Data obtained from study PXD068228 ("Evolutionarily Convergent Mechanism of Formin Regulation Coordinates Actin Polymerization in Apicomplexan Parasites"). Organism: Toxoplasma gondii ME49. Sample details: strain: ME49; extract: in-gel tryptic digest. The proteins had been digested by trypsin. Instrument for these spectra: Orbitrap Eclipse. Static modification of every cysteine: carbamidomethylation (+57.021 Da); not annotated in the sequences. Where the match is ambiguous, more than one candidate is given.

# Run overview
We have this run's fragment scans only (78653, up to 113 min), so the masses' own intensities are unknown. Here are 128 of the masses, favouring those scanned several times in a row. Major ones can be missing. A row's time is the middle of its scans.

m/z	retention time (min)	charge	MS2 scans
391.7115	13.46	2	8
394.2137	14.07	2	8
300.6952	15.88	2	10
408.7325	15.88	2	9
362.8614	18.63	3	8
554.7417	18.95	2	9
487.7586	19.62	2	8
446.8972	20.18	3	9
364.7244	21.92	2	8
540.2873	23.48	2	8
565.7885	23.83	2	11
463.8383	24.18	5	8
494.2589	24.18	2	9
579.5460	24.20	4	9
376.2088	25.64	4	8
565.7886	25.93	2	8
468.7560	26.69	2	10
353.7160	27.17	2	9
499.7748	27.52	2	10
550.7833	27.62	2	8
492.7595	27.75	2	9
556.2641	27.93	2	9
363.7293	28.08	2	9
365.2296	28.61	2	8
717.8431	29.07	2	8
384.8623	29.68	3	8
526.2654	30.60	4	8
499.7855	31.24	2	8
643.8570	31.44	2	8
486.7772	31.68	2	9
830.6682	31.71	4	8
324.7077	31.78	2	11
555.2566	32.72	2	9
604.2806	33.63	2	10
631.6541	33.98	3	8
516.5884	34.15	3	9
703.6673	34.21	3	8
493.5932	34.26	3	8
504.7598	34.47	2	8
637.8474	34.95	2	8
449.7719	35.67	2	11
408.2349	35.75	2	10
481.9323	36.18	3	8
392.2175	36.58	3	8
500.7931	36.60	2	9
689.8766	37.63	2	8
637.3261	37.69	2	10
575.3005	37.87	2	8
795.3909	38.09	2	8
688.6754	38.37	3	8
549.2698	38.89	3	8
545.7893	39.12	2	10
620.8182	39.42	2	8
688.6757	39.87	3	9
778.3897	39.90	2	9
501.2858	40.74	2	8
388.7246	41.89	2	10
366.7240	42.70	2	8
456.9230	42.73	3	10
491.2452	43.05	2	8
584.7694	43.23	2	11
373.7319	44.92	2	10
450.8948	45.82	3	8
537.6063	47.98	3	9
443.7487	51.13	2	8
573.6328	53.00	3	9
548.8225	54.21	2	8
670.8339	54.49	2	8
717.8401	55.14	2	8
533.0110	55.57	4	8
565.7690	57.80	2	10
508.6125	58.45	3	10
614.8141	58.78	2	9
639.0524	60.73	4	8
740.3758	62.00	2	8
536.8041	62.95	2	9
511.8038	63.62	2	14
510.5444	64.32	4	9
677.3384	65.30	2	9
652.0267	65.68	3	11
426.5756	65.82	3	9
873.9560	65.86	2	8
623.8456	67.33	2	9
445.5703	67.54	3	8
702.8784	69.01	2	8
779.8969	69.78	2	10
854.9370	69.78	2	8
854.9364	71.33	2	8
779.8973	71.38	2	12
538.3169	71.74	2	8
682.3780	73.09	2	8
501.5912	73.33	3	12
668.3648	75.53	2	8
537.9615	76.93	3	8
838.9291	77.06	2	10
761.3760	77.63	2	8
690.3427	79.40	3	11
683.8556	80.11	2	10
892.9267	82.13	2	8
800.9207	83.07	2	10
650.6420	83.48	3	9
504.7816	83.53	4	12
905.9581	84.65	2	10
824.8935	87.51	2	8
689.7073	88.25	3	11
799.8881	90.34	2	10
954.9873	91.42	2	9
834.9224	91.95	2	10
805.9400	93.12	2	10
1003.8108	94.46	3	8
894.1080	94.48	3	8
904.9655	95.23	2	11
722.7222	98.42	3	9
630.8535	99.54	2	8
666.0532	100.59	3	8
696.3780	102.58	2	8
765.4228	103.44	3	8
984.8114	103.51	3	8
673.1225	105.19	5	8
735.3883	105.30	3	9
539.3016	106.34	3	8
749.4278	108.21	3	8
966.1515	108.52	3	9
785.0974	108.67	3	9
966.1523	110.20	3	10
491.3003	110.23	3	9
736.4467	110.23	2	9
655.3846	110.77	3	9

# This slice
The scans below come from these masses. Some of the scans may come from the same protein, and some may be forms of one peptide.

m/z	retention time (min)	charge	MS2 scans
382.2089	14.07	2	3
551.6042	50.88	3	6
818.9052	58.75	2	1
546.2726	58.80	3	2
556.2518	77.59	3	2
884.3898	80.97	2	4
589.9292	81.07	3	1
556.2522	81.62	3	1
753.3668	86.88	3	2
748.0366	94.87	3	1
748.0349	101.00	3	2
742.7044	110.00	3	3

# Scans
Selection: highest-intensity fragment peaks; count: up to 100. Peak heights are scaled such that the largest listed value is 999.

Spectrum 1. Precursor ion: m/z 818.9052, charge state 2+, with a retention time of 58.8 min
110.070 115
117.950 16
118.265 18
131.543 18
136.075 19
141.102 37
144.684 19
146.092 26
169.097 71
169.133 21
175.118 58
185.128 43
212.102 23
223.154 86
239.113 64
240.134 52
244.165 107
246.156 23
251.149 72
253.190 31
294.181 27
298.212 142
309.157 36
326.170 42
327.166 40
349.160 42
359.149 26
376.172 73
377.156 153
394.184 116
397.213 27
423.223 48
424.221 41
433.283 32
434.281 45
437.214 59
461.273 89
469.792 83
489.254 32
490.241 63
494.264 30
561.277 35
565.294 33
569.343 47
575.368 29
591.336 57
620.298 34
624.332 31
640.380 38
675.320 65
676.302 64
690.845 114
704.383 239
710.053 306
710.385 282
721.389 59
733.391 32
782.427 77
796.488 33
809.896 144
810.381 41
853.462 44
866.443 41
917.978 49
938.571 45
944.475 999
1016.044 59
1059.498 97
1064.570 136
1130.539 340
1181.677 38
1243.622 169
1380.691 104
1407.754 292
Fragment ions:
y1 +R: 175.118
y2 +A: 246.156
y5 +GMW: 620.298
y6 +L: 733.391
y7^2 +N: 424.221
y8 +P: 944.475
y9 +D: 1059.498
y10 +A: 1130.539
y11 +I: 1243.622
y12 +H: 1380.691
y12^2: 690.845
b3 +QQH: 394.184
b2-18: 239.113
b3-18: 376.172
b3-17: 377.156
b4-18: 489.254
b4-17: 490.241
b5-17: 561.277
b6-18: 675.320
b6-17: 676.302
parent-18^2: 809.896
parent-17^2: 810.381
internal IA: 185.128
internal PN: 212.102
internal HI-28: 223.154
internal HI: 251.149
internal HIAD: 437.214
immonium H: 110.070
Candidate: QQHIADPNLGMWAR
Estimated probability: 0.99
Source protein: Rhoptry neck protein RON5 (RON5, S8ERS3)

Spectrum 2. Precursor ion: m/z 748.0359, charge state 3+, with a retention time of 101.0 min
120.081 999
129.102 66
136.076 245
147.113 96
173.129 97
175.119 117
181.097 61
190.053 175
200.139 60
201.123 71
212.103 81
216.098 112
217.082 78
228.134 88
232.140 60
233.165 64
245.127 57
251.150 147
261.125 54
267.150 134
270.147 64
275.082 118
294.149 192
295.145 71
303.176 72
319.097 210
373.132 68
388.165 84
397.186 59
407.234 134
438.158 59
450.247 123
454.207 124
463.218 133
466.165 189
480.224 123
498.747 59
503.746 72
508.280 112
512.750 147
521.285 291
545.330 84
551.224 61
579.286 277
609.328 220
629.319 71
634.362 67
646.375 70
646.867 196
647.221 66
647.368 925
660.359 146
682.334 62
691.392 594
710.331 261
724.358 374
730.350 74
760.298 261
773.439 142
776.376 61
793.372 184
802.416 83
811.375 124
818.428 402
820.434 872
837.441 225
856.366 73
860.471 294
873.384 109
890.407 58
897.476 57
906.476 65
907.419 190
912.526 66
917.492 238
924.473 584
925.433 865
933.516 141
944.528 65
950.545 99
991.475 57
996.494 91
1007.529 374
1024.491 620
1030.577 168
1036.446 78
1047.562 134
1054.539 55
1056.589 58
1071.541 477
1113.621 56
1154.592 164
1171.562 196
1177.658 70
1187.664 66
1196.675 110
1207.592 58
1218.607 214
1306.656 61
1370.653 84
Fragment ions:
y1 +K: 147.113
y2 +M(ox): 294.149
y3 +L: 407.234
y4 +T: 508.280
y5 +T: 609.328
y6 +D: 724.358
y7 +L: 837.441
y8 +S: 924.473
y9 +F: 1071.541
y10 +F: 1218.607
b2 +LH: 251.150
b4 +ND: 480.224
b5 +V: 579.286
b6 +M: 710.331
b7 +T: 811.375
b8 +N: 925.433
b8^2: 463.218
b9 +V: 1024.491
b9^2: 512.750
b10 +F: 1171.562
y1-18: 129.102
y5-64: 545.330
y6-64: 660.359
y7-64: 773.439
y8-64: 860.471
b7-18: 793.372
b7-18^2: 397.186
b8-18: 907.419
b8-18^2: 454.207
b9-18^2: 503.746
a6: 682.334
a9: 996.494
internal SL-28: 173.129
internal SL: 201.123
internal TN: 216.098
internal DT: 217.082
internal FF-28: 267.150
internal FF: 295.145
immonium F: 120.081
Candidate: LHNDVMTNVFFSLDTTLM(ox)K
Estimated probability: 0.99
Source protein: Rhoptry neck protein RON5 (RON5, S8ERS3)
Probably mixed in: DEQCNIIYCNIEGIAFAGR (3+), giving y1 175.119, y2 232.140, y3 303.176, y4 450.247, y5 521.285, y7 691.392, b6 760.298, y8 820.434, b7 873.384, y9 933.516, b8 1036.446, y10 1047.562, y11 1207.592, y12 1370.653

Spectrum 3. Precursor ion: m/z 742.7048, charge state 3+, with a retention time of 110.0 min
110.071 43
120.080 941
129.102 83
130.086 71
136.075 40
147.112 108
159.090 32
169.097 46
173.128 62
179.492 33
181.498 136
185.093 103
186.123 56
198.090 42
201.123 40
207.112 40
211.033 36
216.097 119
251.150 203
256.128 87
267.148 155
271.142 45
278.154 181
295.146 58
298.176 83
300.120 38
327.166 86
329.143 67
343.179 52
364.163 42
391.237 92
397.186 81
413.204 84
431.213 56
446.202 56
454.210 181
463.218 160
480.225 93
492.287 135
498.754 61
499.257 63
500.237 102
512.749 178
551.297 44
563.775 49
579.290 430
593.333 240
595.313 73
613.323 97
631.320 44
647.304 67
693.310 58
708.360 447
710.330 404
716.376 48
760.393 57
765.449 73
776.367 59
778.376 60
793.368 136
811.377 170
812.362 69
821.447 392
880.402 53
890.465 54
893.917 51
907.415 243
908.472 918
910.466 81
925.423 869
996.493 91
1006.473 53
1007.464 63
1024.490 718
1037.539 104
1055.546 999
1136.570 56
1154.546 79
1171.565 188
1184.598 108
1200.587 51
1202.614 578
Relative to scan 2, the neutral mass is about 15.99 Da lighter. Recurring here: scan 2's b6, b7, b8, b8^2, b9, b9^2, b10 and y1. Moved by the same mass: scan 2's y2 to 278.154, y3 to 391.237, y4 to 492.287, y5 to 593.333, y6 to 708.360.
Fragment ions:
y1 +K: 147.112
y2 +M: 278.154
y3 +L: 391.237
y4 +T: 492.287
y5 +T: 593.333
y6 +D: 708.360
y7 +L: 821.447
y8 +S: 908.472
y9 +F: 1055.546
y10 +F: 1202.614
b2 +LH: 251.150
b4 +ND: 480.225
b5 +V: 579.290
b6 +M: 710.330
b7 +T: 811.377
b8 +N: 925.423
b8^2: 463.218
b9 +V: 1024.490
b9^2: 512.749
b10 +F: 1171.565
y1-18: 129.102
y1-17: 130.086
y8-18: 890.465
y9-18: 1037.539
y10-18: 1184.598
b6-17: 693.310
b7-18: 793.368
b7-18^2: 397.186
b8-18: 907.415
b8-18^2: 454.210
b9-18: 1006.473
b9-17: 1007.464
a5: 551.297
a9: 996.493
internal SL-28: 173.128
internal SL: 201.123
internal TN: 216.097
internal FF-28: 267.148
internal FF: 295.146
internal NDV: 329.143
internal LDTT: 431.213
immonium H: 110.071
immonium F: 120.080
Candidate: LHNDVMTNVFFSLDTTLMK
Estimated probability: 0.99
Source protein: Rhoptry neck protein RON5 (RON5, S8ERS3)

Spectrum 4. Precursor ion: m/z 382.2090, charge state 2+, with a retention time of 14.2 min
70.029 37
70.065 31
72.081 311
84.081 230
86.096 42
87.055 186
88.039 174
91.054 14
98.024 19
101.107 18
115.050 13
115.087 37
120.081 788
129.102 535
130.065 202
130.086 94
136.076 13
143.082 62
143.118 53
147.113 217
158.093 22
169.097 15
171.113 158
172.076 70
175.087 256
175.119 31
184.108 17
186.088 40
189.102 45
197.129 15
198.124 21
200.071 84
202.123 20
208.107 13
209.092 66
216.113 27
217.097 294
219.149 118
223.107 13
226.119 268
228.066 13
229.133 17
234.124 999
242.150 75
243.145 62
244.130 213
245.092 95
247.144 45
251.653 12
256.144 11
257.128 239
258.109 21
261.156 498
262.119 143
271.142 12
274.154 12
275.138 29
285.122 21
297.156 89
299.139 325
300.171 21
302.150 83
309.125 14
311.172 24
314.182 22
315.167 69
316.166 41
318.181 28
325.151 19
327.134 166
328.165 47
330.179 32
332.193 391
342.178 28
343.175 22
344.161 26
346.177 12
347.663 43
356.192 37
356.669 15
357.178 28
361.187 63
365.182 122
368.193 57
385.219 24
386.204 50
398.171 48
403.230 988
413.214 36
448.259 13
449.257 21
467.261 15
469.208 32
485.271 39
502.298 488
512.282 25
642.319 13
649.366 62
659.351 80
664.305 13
Fragment ions:
y1 +K: 147.113
y2 +N: 261.156
y3 +A: 332.193
y4 +A: 403.230
y5 +V: 502.298
y5^2: 251.653
y6 +F: 649.366
b2 +NF: 262.119
b3 +V: 361.187
y1-18: 129.102
y1-17: 130.086
y2-18: 243.145
y2-17: 244.130
y3-18: 314.182
y3-17: 315.167
y4-18: 385.219
y4-17: 386.204
y5-17: 485.271
b2-17: 245.092
b3-18: 343.175
b3-17: 344.161
a1: 87.055
a2: 234.124
internal AA-28: 115.087
internal AA: 143.082
internal VA-28: 143.118
internal AN-28: 158.093
internal VA: 171.113
internal AN: 186.088
internal FV-28: 219.149
internal VAA: 242.150
internal FV: 247.144
internal FVA: 318.181
internal VAAN: 356.192
immonium V: 72.081
immonium K-17: 84.081
immonium K: 101.107
immonium F: 120.081
Candidate: NFVAANK
Estimated probability: 0.99
Source protein: Rhoptry neck protein RON5 (RON5, S8ERS3)

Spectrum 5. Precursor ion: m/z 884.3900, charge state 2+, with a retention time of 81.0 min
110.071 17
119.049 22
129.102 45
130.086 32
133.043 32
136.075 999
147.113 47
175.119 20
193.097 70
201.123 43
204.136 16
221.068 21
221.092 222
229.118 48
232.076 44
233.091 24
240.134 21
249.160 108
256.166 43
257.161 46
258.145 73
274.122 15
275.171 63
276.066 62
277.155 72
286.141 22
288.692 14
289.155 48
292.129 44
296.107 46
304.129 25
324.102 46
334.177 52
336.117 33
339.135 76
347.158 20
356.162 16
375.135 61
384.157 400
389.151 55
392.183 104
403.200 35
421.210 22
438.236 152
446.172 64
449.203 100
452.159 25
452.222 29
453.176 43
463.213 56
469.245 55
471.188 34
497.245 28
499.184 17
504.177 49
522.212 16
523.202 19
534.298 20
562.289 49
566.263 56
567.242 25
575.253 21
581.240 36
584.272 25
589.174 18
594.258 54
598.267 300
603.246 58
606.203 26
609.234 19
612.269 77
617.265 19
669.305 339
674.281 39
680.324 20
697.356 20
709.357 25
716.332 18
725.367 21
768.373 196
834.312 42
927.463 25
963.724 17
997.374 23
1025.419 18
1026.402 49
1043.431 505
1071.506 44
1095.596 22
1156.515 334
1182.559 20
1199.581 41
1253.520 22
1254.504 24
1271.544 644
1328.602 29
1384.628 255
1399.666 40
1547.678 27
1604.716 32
Fragment ions:
y1 +K: 147.113
y2 +Q: 275.171
y3 +Y: 438.236
y4 +C: 598.267
y5 +A: 669.305
y6 +V: 768.373
y8 +CD: 1043.431
y9 +L: 1156.515
y10 +D: 1271.544
y11 +L: 1384.628
y12 +Y: 1547.678
y13 +G: 1604.716
b2 +YG: 221.092
b3 +Y: 384.157
b4 +L: 497.245
b5 +D: 612.269
y1-18: 129.102
y1-17: 130.086
y2-18: 257.161
y2-17: 258.145
y3-17: 421.210
y4-17: 581.240
y8-18: 1025.419
y8-17: 1026.402
b5-18: 594.258
a2: 193.097
a3: 356.162
a4: 469.245
a5: 584.272
internal LD-28: 201.123
internal LD: 229.118
internal AC: 232.076
internal YL-28: 249.160
internal LC: 274.122
internal CD: 276.066
internal YL: 277.155
internal DVA: 286.141
internal YQ: 292.129
internal CY-28: 296.107
internal CY: 324.102
internal GYL: 334.177
internal CDV: 375.135
internal DLC: 389.151
internal YLD: 392.183
internal CDVA: 446.172
internal GYLD: 449.203
internal CYQ: 452.159
internal DLCD: 504.177
internal ACYQ: 523.202
immonium C(cam): 133.043
immonium Y: 136.075
Candidate: YGYLDLCDVACYQK
Estimated probability: 0.99
Source protein: Rhoptry neck protein RON5 (RON5, S8ERS3)

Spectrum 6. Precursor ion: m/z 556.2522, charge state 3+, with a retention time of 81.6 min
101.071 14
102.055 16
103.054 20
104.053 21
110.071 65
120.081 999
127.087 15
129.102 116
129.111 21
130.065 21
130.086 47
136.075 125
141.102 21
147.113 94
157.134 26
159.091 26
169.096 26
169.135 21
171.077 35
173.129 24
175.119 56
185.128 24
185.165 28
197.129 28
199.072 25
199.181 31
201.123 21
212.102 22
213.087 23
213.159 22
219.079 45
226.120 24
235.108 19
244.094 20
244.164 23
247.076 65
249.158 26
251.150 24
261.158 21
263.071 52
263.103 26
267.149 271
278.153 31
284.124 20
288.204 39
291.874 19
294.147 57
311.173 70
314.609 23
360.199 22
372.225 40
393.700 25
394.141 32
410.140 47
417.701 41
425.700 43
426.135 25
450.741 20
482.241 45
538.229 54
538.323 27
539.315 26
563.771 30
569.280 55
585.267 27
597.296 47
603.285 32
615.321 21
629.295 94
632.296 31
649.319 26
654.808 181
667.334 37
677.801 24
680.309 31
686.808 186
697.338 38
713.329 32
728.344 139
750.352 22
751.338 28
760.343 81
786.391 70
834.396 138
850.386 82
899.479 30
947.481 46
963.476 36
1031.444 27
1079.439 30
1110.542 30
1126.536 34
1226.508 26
Fragment ions:
y1 +K: 147.113
y2 +M: 278.153
y4 +GF: 482.241
y5 +S: 569.280
y6 +Q: 697.338
y7 +H: 834.396
y7^2: 417.701
y8 +L: 947.481
y9 +Y: 1110.542
y10^2 +M(ox): 629.295
y11^2 +D: 686.808
y12^2 +F: 760.343
y1-18: 129.102
y1-17: 130.086
y6-17: 680.309
y10-64^2: 597.296
y11-64^2: 654.808
y11-18^2: 677.801
y12-64^2: 728.344
y12-18^2: 751.338
a2: 267.149
internal FD-28: 235.108
internal LH: 251.150
internal DM(ox): 263.071
internal FD: 263.103
internal FDM(ox): 410.140
internal DM(ox)Y: 426.135
immonium Q: 101.071
immonium M: 104.053
immonium H: 110.071
immonium F: 120.081
immonium Y: 136.075
Candidate: FFDM(ox)YLHQSGFMK
Estimated probability: 0.90
Next best: FFDMYLHQSGFM(ox)K (prob. 0.10)
Source protein: Rhoptry neck protein RON5 (RON5, S8ERS3)

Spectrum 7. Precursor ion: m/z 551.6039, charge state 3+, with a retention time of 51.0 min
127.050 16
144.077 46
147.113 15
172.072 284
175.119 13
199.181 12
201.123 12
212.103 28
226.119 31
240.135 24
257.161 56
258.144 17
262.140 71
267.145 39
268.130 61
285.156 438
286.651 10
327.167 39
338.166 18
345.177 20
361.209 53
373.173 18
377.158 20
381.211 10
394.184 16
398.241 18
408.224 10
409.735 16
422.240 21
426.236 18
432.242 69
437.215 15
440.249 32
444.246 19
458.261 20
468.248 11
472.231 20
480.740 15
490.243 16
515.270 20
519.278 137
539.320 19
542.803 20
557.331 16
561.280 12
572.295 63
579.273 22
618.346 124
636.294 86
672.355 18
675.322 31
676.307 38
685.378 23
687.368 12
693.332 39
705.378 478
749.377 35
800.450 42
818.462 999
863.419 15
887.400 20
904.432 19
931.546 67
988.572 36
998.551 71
Compared with scan 1, the neutral mass is about 15.99 Da heavier. Recurring here: scan 1's b3 and y1. Moved by the same mass: that scan's y5 to 636.294, y6 to 749.377.
Fragment ions:
y1 +R: 175.119
y4 +M(ox)WA: 579.273
y5 +G: 636.294
y6 +L: 749.377
y7 +N: 863.419
y8^2 +P: 480.740
b3 +QQH: 394.184
b6 +IAD: 693.332
b8 +PN: 904.432
y4-64: 515.270
y5-64: 572.295
y6-64: 685.378
y8-17^2: 472.231
b3-17: 377.158
b4-17: 490.243
b5-17: 561.280
b6-18: 675.322
b6-17: 676.307
b6-18^2: 338.166
b8-17: 887.400
Candidate: QQHIADPNLGM(ox)WAR
Estimated probability: 0.90
Source protein: Rhoptry neck protein RON5 (RON5, S8ERS3)
Probably mixed in: NGILSVSAVDK (2+), giving y1 147.113, b2 172.072, y2 262.140, b3 285.156, y3 361.209, b4 398.241, y5 519.278, y6 618.346, y7 705.378, y8 818.462, y9 931.546, y10 988.572

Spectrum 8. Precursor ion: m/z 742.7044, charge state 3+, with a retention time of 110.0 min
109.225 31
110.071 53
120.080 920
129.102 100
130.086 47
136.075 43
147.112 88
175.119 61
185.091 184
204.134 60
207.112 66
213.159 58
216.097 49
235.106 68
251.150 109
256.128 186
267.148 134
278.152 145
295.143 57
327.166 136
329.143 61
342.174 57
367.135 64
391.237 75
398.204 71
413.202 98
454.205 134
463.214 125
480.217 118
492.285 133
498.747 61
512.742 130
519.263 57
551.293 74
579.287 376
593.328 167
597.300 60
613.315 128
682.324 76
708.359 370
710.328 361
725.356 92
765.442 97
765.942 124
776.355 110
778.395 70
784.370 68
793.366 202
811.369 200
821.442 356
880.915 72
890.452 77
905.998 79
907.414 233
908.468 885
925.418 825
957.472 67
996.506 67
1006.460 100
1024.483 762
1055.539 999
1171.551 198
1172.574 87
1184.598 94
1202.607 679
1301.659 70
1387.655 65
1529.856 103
Same precursor as scan 3 and at about the same time. Recurring here: scan 3's y3, y4, y5, y6, y7, y8, y9 and y10.
Fragment ions:
y1 +K: 147.112
y2 +M: 278.152
y3 +L: 391.237
y4 +T: 492.285
y5 +T: 593.328
y6 +D: 708.359
y7 +L: 821.442
y8 +S: 908.468
y9 +F: 1055.539
y10 +F: 1202.607
y11 +V: 1301.659
b2 +LH: 251.150
b4 +ND: 480.217
b5 +V: 579.287
b6 +M: 710.328
b7 +T: 811.369
b8 +N: 925.418
b8^2: 463.214
b9 +V: 1024.483
b9^2: 512.742
b10 +F: 1171.551
y1-18: 129.102
y1-17: 130.086
y8-18: 890.452
y9-18^2: 519.263
y10-18: 1184.598
b7-18: 793.366
b8-18: 907.414
b8-18^2: 454.205
b9-18: 1006.460
b12-18: 1387.655
a5: 551.293
internal FS-28: 207.112
internal TN: 216.097
internal FS: 235.106
internal FF-28: 267.148
internal FF: 295.143
internal NDV: 329.143
internal HND: 367.135
immonium H: 110.071
immonium F: 120.080
Candidate: LHNDVMTNVFFSLDTTLMK
Estimated probability: 0.99
Source protein: Rhoptry neck protein RON5 (RON5, S8ERS3)

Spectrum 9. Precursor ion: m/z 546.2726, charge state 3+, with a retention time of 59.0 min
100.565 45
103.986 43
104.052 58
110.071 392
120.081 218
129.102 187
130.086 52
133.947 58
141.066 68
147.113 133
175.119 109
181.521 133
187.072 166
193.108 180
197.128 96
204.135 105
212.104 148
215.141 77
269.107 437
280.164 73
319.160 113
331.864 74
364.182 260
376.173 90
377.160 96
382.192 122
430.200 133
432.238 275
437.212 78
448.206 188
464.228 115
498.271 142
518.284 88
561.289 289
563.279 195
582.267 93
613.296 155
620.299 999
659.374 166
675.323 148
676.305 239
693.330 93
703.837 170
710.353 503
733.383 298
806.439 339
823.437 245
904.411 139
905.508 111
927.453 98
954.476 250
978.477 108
The same neutral mass as scan 1, in a different charge state and at about the same time. The peaks in common include that scan's y1, y5 and y6.
Fragment ions:
y1 +R: 175.119
y3 +WA: 432.238
y4 +M: 563.279
y5 +G: 620.299
y6 +L: 733.383
b6: 693.330
y8-17: 927.453
y8-17^2: 464.228
b3-18: 376.173
b3-17: 377.160
b6-18: 675.323
b6-17: 676.305
internal HIAD: 437.212
immonium M: 104.052
immonium H: 110.071
Candidate: QQHIADPNLGMWAR
Estimated probability: 0.90
Source protein: Rhoptry neck protein RON5 (RON5, S8ERS3)

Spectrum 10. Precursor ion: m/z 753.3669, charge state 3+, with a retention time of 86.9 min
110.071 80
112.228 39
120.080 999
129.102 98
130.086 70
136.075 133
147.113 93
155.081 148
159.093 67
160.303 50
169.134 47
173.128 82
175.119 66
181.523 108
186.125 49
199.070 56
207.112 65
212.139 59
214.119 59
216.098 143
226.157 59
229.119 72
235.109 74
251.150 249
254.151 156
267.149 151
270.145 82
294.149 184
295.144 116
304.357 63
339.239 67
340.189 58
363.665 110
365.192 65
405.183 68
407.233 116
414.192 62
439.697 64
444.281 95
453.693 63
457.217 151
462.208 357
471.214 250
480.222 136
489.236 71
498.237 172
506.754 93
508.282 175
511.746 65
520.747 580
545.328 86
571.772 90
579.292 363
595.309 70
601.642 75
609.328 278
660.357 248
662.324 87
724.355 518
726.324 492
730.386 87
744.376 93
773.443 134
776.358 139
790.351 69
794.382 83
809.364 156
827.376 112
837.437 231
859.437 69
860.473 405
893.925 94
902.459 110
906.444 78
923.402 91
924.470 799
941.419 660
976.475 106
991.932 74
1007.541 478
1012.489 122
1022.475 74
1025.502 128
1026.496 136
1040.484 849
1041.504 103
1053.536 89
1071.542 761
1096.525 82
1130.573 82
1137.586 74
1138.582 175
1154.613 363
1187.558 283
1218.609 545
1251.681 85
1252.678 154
Against scan 2, this peptide measures about 15.99 Da heavier. Recurring here: scan 2's y3, y4, y5, y6, y7, y8, y9 and y10. Moved by the same mass, divided by the ion's charge: that scan's b6 to 726.324, b7 to 827.376, b8 to 941.419, b8^2 to 471.214, b9 to 1040.484.
Fragment ions:
y1 +K: 147.113
y2 +M(ox): 294.149
y3 +L: 407.233
y4 +T: 508.282
y5 +T: 609.328
y6 +D: 724.355
y7 +L: 837.437
y8 +S: 924.470
y9 +F: 1071.542
y10 +F: 1218.609
b2 +LH: 251.150
b3 +N: 365.192
b4 +D: 480.222
b5 +V: 579.292
b6 +M(ox): 726.324
b6^2: 363.665
b7 +T: 827.376
b7^2: 414.192
b8 +N: 941.419
b8^2: 471.214
b9 +V: 1040.484
b9^2: 520.747
b10 +F: 1187.558
y1-18: 129.102
y1-17: 130.086
y4-64: 444.281
y5-64: 545.328
y6-64: 660.357
y7-64: 773.443
y8-64: 860.473
y9-64: 1007.541
y9-18: 1053.536
y10-64: 1154.613
b4-18: 462.208
b6-64: 662.324
b7-18: 809.364
b7-18^2: 405.183
b8-18: 923.402
b9-18: 1022.475
b9-18^2: 511.746
a9: 1012.489
internal NV-28: 186.125
internal FS-28: 207.112
internal NV: 214.119
internal TN: 216.098
internal LD: 229.119
internal FS: 235.109
internal FF-28: 267.149
internal FF: 295.144
immonium H: 110.071
immonium F: 120.080
Candidate: LHNDVM(ox)TNVFFSLDTTLM(ox)K
Estimated probability: 0.99
Source protein: Rhoptry neck protein RON5 (RON5, S8ERS3)

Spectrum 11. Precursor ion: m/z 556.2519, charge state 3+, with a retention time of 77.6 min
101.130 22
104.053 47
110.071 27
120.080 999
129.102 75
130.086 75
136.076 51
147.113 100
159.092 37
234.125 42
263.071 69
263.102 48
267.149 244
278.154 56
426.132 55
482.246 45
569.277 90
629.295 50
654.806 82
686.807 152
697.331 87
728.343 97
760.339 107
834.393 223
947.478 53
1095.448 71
The same precursor as scan 6, but 4 min earlier. Shared peaks include that scan's y4, y5, y6, y7, y8, y10^2, y11^2 and y12^2.
Fragment ions:
y1 +K: 147.113
y2 +M: 278.154
y4 +GF: 482.246
y5 +S: 569.277
y6 +Q: 697.331
y7 +H: 834.393
y8 +L: 947.478
y10^2 +M(ox)Y: 629.295
y11^2 +D: 686.807
y12^2 +F: 760.339
y1-18: 129.102
y1-17: 130.086
y11-64^2: 654.806
y12-64^2: 728.343
a2: 267.149
internal DM(ox): 263.071
internal FD: 263.102
internal DM(ox)Y: 426.132
immonium M: 104.053
immonium H: 110.071
immonium F: 120.080
immonium Y: 136.076
Candidate: FFDM(ox)YLHQSGFMK
Estimated probability: 0.99
Source protein: Rhoptry neck protein RON5 (RON5, S8ERS3)

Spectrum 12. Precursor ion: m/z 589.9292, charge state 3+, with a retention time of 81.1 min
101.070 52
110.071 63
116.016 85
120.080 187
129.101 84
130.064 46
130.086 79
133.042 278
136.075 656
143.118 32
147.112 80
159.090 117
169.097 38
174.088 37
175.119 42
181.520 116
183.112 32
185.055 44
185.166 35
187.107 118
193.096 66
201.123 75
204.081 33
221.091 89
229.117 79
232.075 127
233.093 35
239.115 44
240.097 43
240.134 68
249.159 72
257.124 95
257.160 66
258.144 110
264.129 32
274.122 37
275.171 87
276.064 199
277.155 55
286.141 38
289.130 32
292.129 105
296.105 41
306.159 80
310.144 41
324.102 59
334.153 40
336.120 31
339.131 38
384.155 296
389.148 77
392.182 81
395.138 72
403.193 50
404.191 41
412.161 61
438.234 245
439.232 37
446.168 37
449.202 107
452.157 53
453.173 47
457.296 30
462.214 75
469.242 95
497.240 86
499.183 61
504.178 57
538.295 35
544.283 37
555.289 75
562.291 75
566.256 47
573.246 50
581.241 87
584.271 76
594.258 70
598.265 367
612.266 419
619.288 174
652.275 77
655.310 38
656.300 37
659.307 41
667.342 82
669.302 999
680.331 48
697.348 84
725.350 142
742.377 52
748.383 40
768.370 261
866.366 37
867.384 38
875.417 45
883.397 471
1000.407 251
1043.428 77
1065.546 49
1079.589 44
The same neutral mass as scan 5, at another charge and at about the same time. The peaks in common include that scan's b5, y1, y2, y3, y4, y5, y6 and y8.
Fragment ions:
y1 +K: 147.112
y2 +Q: 275.171
y3 +Y: 438.234
y4 +C: 598.265
y5 +A: 669.302
y6 +V: 768.370
y7 +D: 883.397
y8 +C: 1043.428
y11^3 +LDL: 462.214
b2 +YG: 221.091
b3 +Y: 384.155
b4 +L: 497.240
b5 +D: 612.266
b6 +L: 725.350
b8 +CD: 1000.407
y1-18: 129.101
y1-17: 130.086
y2-18: 257.160
y2-17: 258.144
y4-17: 581.241
y5-17: 652.275
y7-17: 866.366
b5-18: 594.258
a2: 193.096
a4: 469.242
a5: 584.271
internal LD-28: 201.123
internal AC-28: 204.081
internal LD: 229.117
internal AC: 232.075
internal YL-28: 249.159
internal LC: 274.122
internal CD: 276.064
internal YL: 277.155
internal DVA: 286.141
internal YQ: 292.129
internal CY-28: 296.105
internal CY: 324.102
internal DLC: 389.148
internal YLD: 392.182
internal ACY: 395.138
internal CDVA: 446.168
internal GYLD: 449.202
internal CYQ: 452.157
internal DLCD: 504.178
immonium Q: 101.070
immonium C(cam): 133.042
immonium Y: 136.075
Candidate: YGYLDLCDVACYQK
Estimated probability: 0.99
Source protein: Rhoptry neck protein RON5 (RON5, S8ERS3)

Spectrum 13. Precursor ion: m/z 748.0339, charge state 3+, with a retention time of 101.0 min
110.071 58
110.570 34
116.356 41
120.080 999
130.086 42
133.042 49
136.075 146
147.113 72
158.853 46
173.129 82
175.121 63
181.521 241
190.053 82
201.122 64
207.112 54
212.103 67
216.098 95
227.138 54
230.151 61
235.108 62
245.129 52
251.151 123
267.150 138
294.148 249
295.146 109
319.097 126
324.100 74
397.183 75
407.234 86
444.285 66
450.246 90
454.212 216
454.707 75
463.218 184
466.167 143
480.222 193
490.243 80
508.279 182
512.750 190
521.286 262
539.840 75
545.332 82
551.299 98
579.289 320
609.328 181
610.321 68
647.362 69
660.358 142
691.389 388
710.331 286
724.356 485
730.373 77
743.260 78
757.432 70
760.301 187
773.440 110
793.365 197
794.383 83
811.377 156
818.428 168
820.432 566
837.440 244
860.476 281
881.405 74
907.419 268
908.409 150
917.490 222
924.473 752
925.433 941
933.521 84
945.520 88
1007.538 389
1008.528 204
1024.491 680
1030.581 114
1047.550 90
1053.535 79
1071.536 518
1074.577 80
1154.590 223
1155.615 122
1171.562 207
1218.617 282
The same precursor as scan 2 and at about the same time. Shared peaks include that scan's y3, y4, y5, y6, y7, y8, y9 and y10.
Fragment ions:
y1 +K: 147.113
y2 +M(ox): 294.148
y3 +L: 407.234
y4 +T: 508.279
y5 +T: 609.328
y6 +D: 724.356
y7 +L: 837.440
y8 +S: 924.473
y9 +F: 1071.536
y10 +F: 1218.617
b2 +LH: 251.151
b4 +ND: 480.222
b5 +V: 579.289
b6 +M: 710.331
b7 +T: 811.377
b8 +N: 925.433
b8^2: 463.218
b9 +V: 1024.491
b9^2: 512.750
b10 +F: 1171.562
y1-17: 130.086
y2-64: 230.151
y4-64: 444.285
y5-64: 545.332
y6-64: 660.358
y7-64: 773.440
y8-64: 860.476
y9-64: 1007.538
y9-18: 1053.535
b7-18: 793.365
b7-18^2: 397.183
b8-18: 907.419
b8-18^2: 454.212
b8-17^2: 454.707
a5: 551.299
internal SL-28: 173.129
internal SL: 201.122
internal FS-28: 207.112
internal TN: 216.098
internal FS: 235.108
internal FF-28: 267.150
internal FF: 295.146
immonium H: 110.071
immonium F: 120.080
Candidate: LHNDVMTNVFFSLDTTLM(ox)K
Estimated probability: 0.99
Source protein: Rhoptry neck protein RON5 (RON5, S8ERS3)
Probably mixed in: DEQCNIIYCNIEGIAFAGR (3+), giving y1 175.121, y4 450.246, y5 521.286, y7 691.389, y8 820.432, y9 933.521

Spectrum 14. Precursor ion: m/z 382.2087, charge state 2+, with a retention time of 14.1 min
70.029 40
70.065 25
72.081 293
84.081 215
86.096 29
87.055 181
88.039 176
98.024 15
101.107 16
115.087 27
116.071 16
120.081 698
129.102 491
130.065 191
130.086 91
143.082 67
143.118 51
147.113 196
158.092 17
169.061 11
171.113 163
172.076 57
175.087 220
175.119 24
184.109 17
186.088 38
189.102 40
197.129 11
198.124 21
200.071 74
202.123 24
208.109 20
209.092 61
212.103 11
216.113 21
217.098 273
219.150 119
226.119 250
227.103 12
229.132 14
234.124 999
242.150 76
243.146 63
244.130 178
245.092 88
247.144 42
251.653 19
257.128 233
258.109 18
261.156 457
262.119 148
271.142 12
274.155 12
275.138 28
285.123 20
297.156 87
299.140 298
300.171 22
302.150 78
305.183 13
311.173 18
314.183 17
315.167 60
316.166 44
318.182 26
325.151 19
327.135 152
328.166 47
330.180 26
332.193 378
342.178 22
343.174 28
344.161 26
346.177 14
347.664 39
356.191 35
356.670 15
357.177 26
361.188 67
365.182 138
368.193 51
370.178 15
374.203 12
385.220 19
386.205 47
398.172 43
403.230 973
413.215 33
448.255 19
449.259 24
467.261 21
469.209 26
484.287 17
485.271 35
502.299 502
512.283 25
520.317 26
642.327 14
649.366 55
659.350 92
Same precursor as scan 4 and at about the same time. Shared peaks include that scan's b3, y1, y2, y3, y4, y5, y5^2 and y6.
Fragment ions:
y1 +K: 147.113
y2 +N: 261.156
y3 +A: 332.193
y4 +A: 403.230
y5 +V: 502.299
y5^2: 251.653
y6 +F: 649.366
b2 +NF: 262.119
b3 +V: 361.188
y1-18: 129.102
y1-17: 130.086
y2-18: 243.146
y2-17: 244.130
y3-18: 314.183
y3-17: 315.167
y4-18: 385.220
y4-17: 386.205
y5-17: 485.271
b2-17: 245.092
b3-18: 343.174
b3-17: 344.161
a1: 87.055
a2: 234.124
internal AA-28: 115.087
internal AA: 143.082
internal VA-28: 143.118
internal AN-28: 158.092
internal VA: 171.113
internal AN: 186.088
internal FV-28: 219.150
internal VAA: 242.150
internal FV: 247.144
internal FVA: 318.182
internal VAAN: 356.191
immonium V: 72.081
immonium K-17: 84.081
immonium K: 101.107
immonium F: 120.081
Candidate: NFVAANK
Estimated probability: 0.99
Source protein: Rhoptry neck protein RON5 (RON5, S8ERS3)

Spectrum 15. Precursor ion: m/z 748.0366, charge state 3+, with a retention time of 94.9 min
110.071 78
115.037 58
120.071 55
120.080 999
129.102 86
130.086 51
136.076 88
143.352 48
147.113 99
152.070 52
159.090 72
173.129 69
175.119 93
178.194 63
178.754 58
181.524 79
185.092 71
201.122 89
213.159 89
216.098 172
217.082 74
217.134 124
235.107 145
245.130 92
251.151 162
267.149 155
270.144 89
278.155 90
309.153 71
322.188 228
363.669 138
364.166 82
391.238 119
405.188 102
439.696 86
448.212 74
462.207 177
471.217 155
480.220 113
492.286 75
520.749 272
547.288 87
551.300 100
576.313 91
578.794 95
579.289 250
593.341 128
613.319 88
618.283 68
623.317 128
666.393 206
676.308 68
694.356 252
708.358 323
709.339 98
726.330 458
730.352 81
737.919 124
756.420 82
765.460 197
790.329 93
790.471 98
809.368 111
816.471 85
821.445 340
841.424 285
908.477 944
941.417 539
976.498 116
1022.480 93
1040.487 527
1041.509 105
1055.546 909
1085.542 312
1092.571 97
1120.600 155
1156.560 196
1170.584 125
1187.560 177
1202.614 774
The same precursor as scan 2, but 6 min earlier. A modification may sit on another residue here, which would move the fragments between the two sites. Shared peaks include that scan's b2, b4, b5 and y1.
Fragment ions:
y1 +K: 147.113
y2 +M: 278.155
y3 +L: 391.238
y4 +T: 492.286
y6 +DT: 708.358
y7 +L: 821.445
y8 +S: 908.477
y9 +F: 1055.546
y10 +F: 1202.614
b2 +LH: 251.151
b4 +ND: 480.220
b5 +V: 579.289
b6 +M(ox): 726.330
b6^2: 363.669
b8 +TN: 941.417
b8^2: 471.217
b9 +V: 1040.487
b9^2: 520.749
b10 +F: 1187.560
y1-18: 129.102
y1-17: 130.086
y5-17: 576.313
b4-18: 462.207
b7-18: 809.368
b7-18^2: 405.188
b9-18: 1022.480
internal SL-28: 173.129
internal SL: 201.122
internal TN: 216.098
internal DT: 217.082
internal FS: 235.107
immonium H: 110.071
immonium F: 120.080
Candidate: LHNDVM(ox)TNVFFSLDTTLMK
Estimated probability: 0.99
Source protein: Rhoptry neck protein RON5 (RON5, S8ERS3)

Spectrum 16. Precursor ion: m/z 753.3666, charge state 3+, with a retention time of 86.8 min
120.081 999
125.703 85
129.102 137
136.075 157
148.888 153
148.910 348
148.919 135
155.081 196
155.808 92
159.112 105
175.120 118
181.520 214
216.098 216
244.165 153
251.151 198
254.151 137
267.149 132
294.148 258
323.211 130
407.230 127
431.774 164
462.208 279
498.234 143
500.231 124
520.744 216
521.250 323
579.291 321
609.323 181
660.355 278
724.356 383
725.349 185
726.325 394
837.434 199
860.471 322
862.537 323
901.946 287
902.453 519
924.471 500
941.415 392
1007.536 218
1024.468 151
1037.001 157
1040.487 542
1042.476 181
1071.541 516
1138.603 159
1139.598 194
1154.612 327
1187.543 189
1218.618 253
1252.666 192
Same precursor as scan 10 and at about the same time. Recurring here: that scan's y2, y3, y5, y6, y7, y8, y9 and y10.
Fragment ions:
y2 +M(ox)K: 294.148
y3 +L: 407.230
y5 +TT: 609.323
y6 +D: 724.356
y7 +L: 837.434
y8 +S: 924.471
y9 +F: 1071.541
y10 +F: 1218.618
b2 +LH: 251.151
b5 +NDV: 579.291
b6 +M(ox): 726.325
b8 +TN: 941.415
b9 +V: 1040.487
b9^2: 520.744
b10 +F: 1187.543
y1-18: 129.102
y6-64: 660.355
y8-64: 860.471
y9-64: 1007.536
y10-64: 1154.612
b4-18: 462.208
internal TN: 216.098
immonium F: 120.081
Candidate: LHNDVM(ox)TNVFFSLDTTLM(ox)K
Estimated probability: 0.99
Source protein: Rhoptry neck protein RON5 (RON5, S8ERS3)

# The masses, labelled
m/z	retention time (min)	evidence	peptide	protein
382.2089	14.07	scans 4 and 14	NFVAANK	RON5
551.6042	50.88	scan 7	QQHIADPNLGM(ox)WAR	RON5
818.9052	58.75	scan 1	QQHIADPNLGMWAR	RON5
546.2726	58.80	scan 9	QQHIADPNLGMWAR	RON5
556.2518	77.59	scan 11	FFDM(ox)YLHQSGFMK	RON5
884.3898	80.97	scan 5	YGYLDLCDVACYQK	RON5
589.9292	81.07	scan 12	YGYLDLCDVACYQK	RON5
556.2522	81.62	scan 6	FFDM(ox)YLHQSGFMK (site uncertain)	RON5
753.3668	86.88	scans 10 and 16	LHNDVM(ox)TNVFFSLDTTLM(ox)K	RON5
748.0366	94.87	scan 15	LHNDVM(ox)TNVFFSLDTTLMK	RON5
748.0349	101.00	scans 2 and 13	LHNDVMTNVFFSLDTTLM(ox)K	RON5
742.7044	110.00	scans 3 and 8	LHNDVMTNVFFSLDTTLMK	RON5

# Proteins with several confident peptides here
- Scans 1, 2, 3, 4, 5, 6, 7, 8, 9, 10, 11, 12, 13, 14, 15 and 16: 5 peptides of Rhoptry neck protein RON5 (RON5, S8ERS3). These scans cover residues 714-726, 773-779, 792-805, 809-827 and 849-862 of its 1702 residues.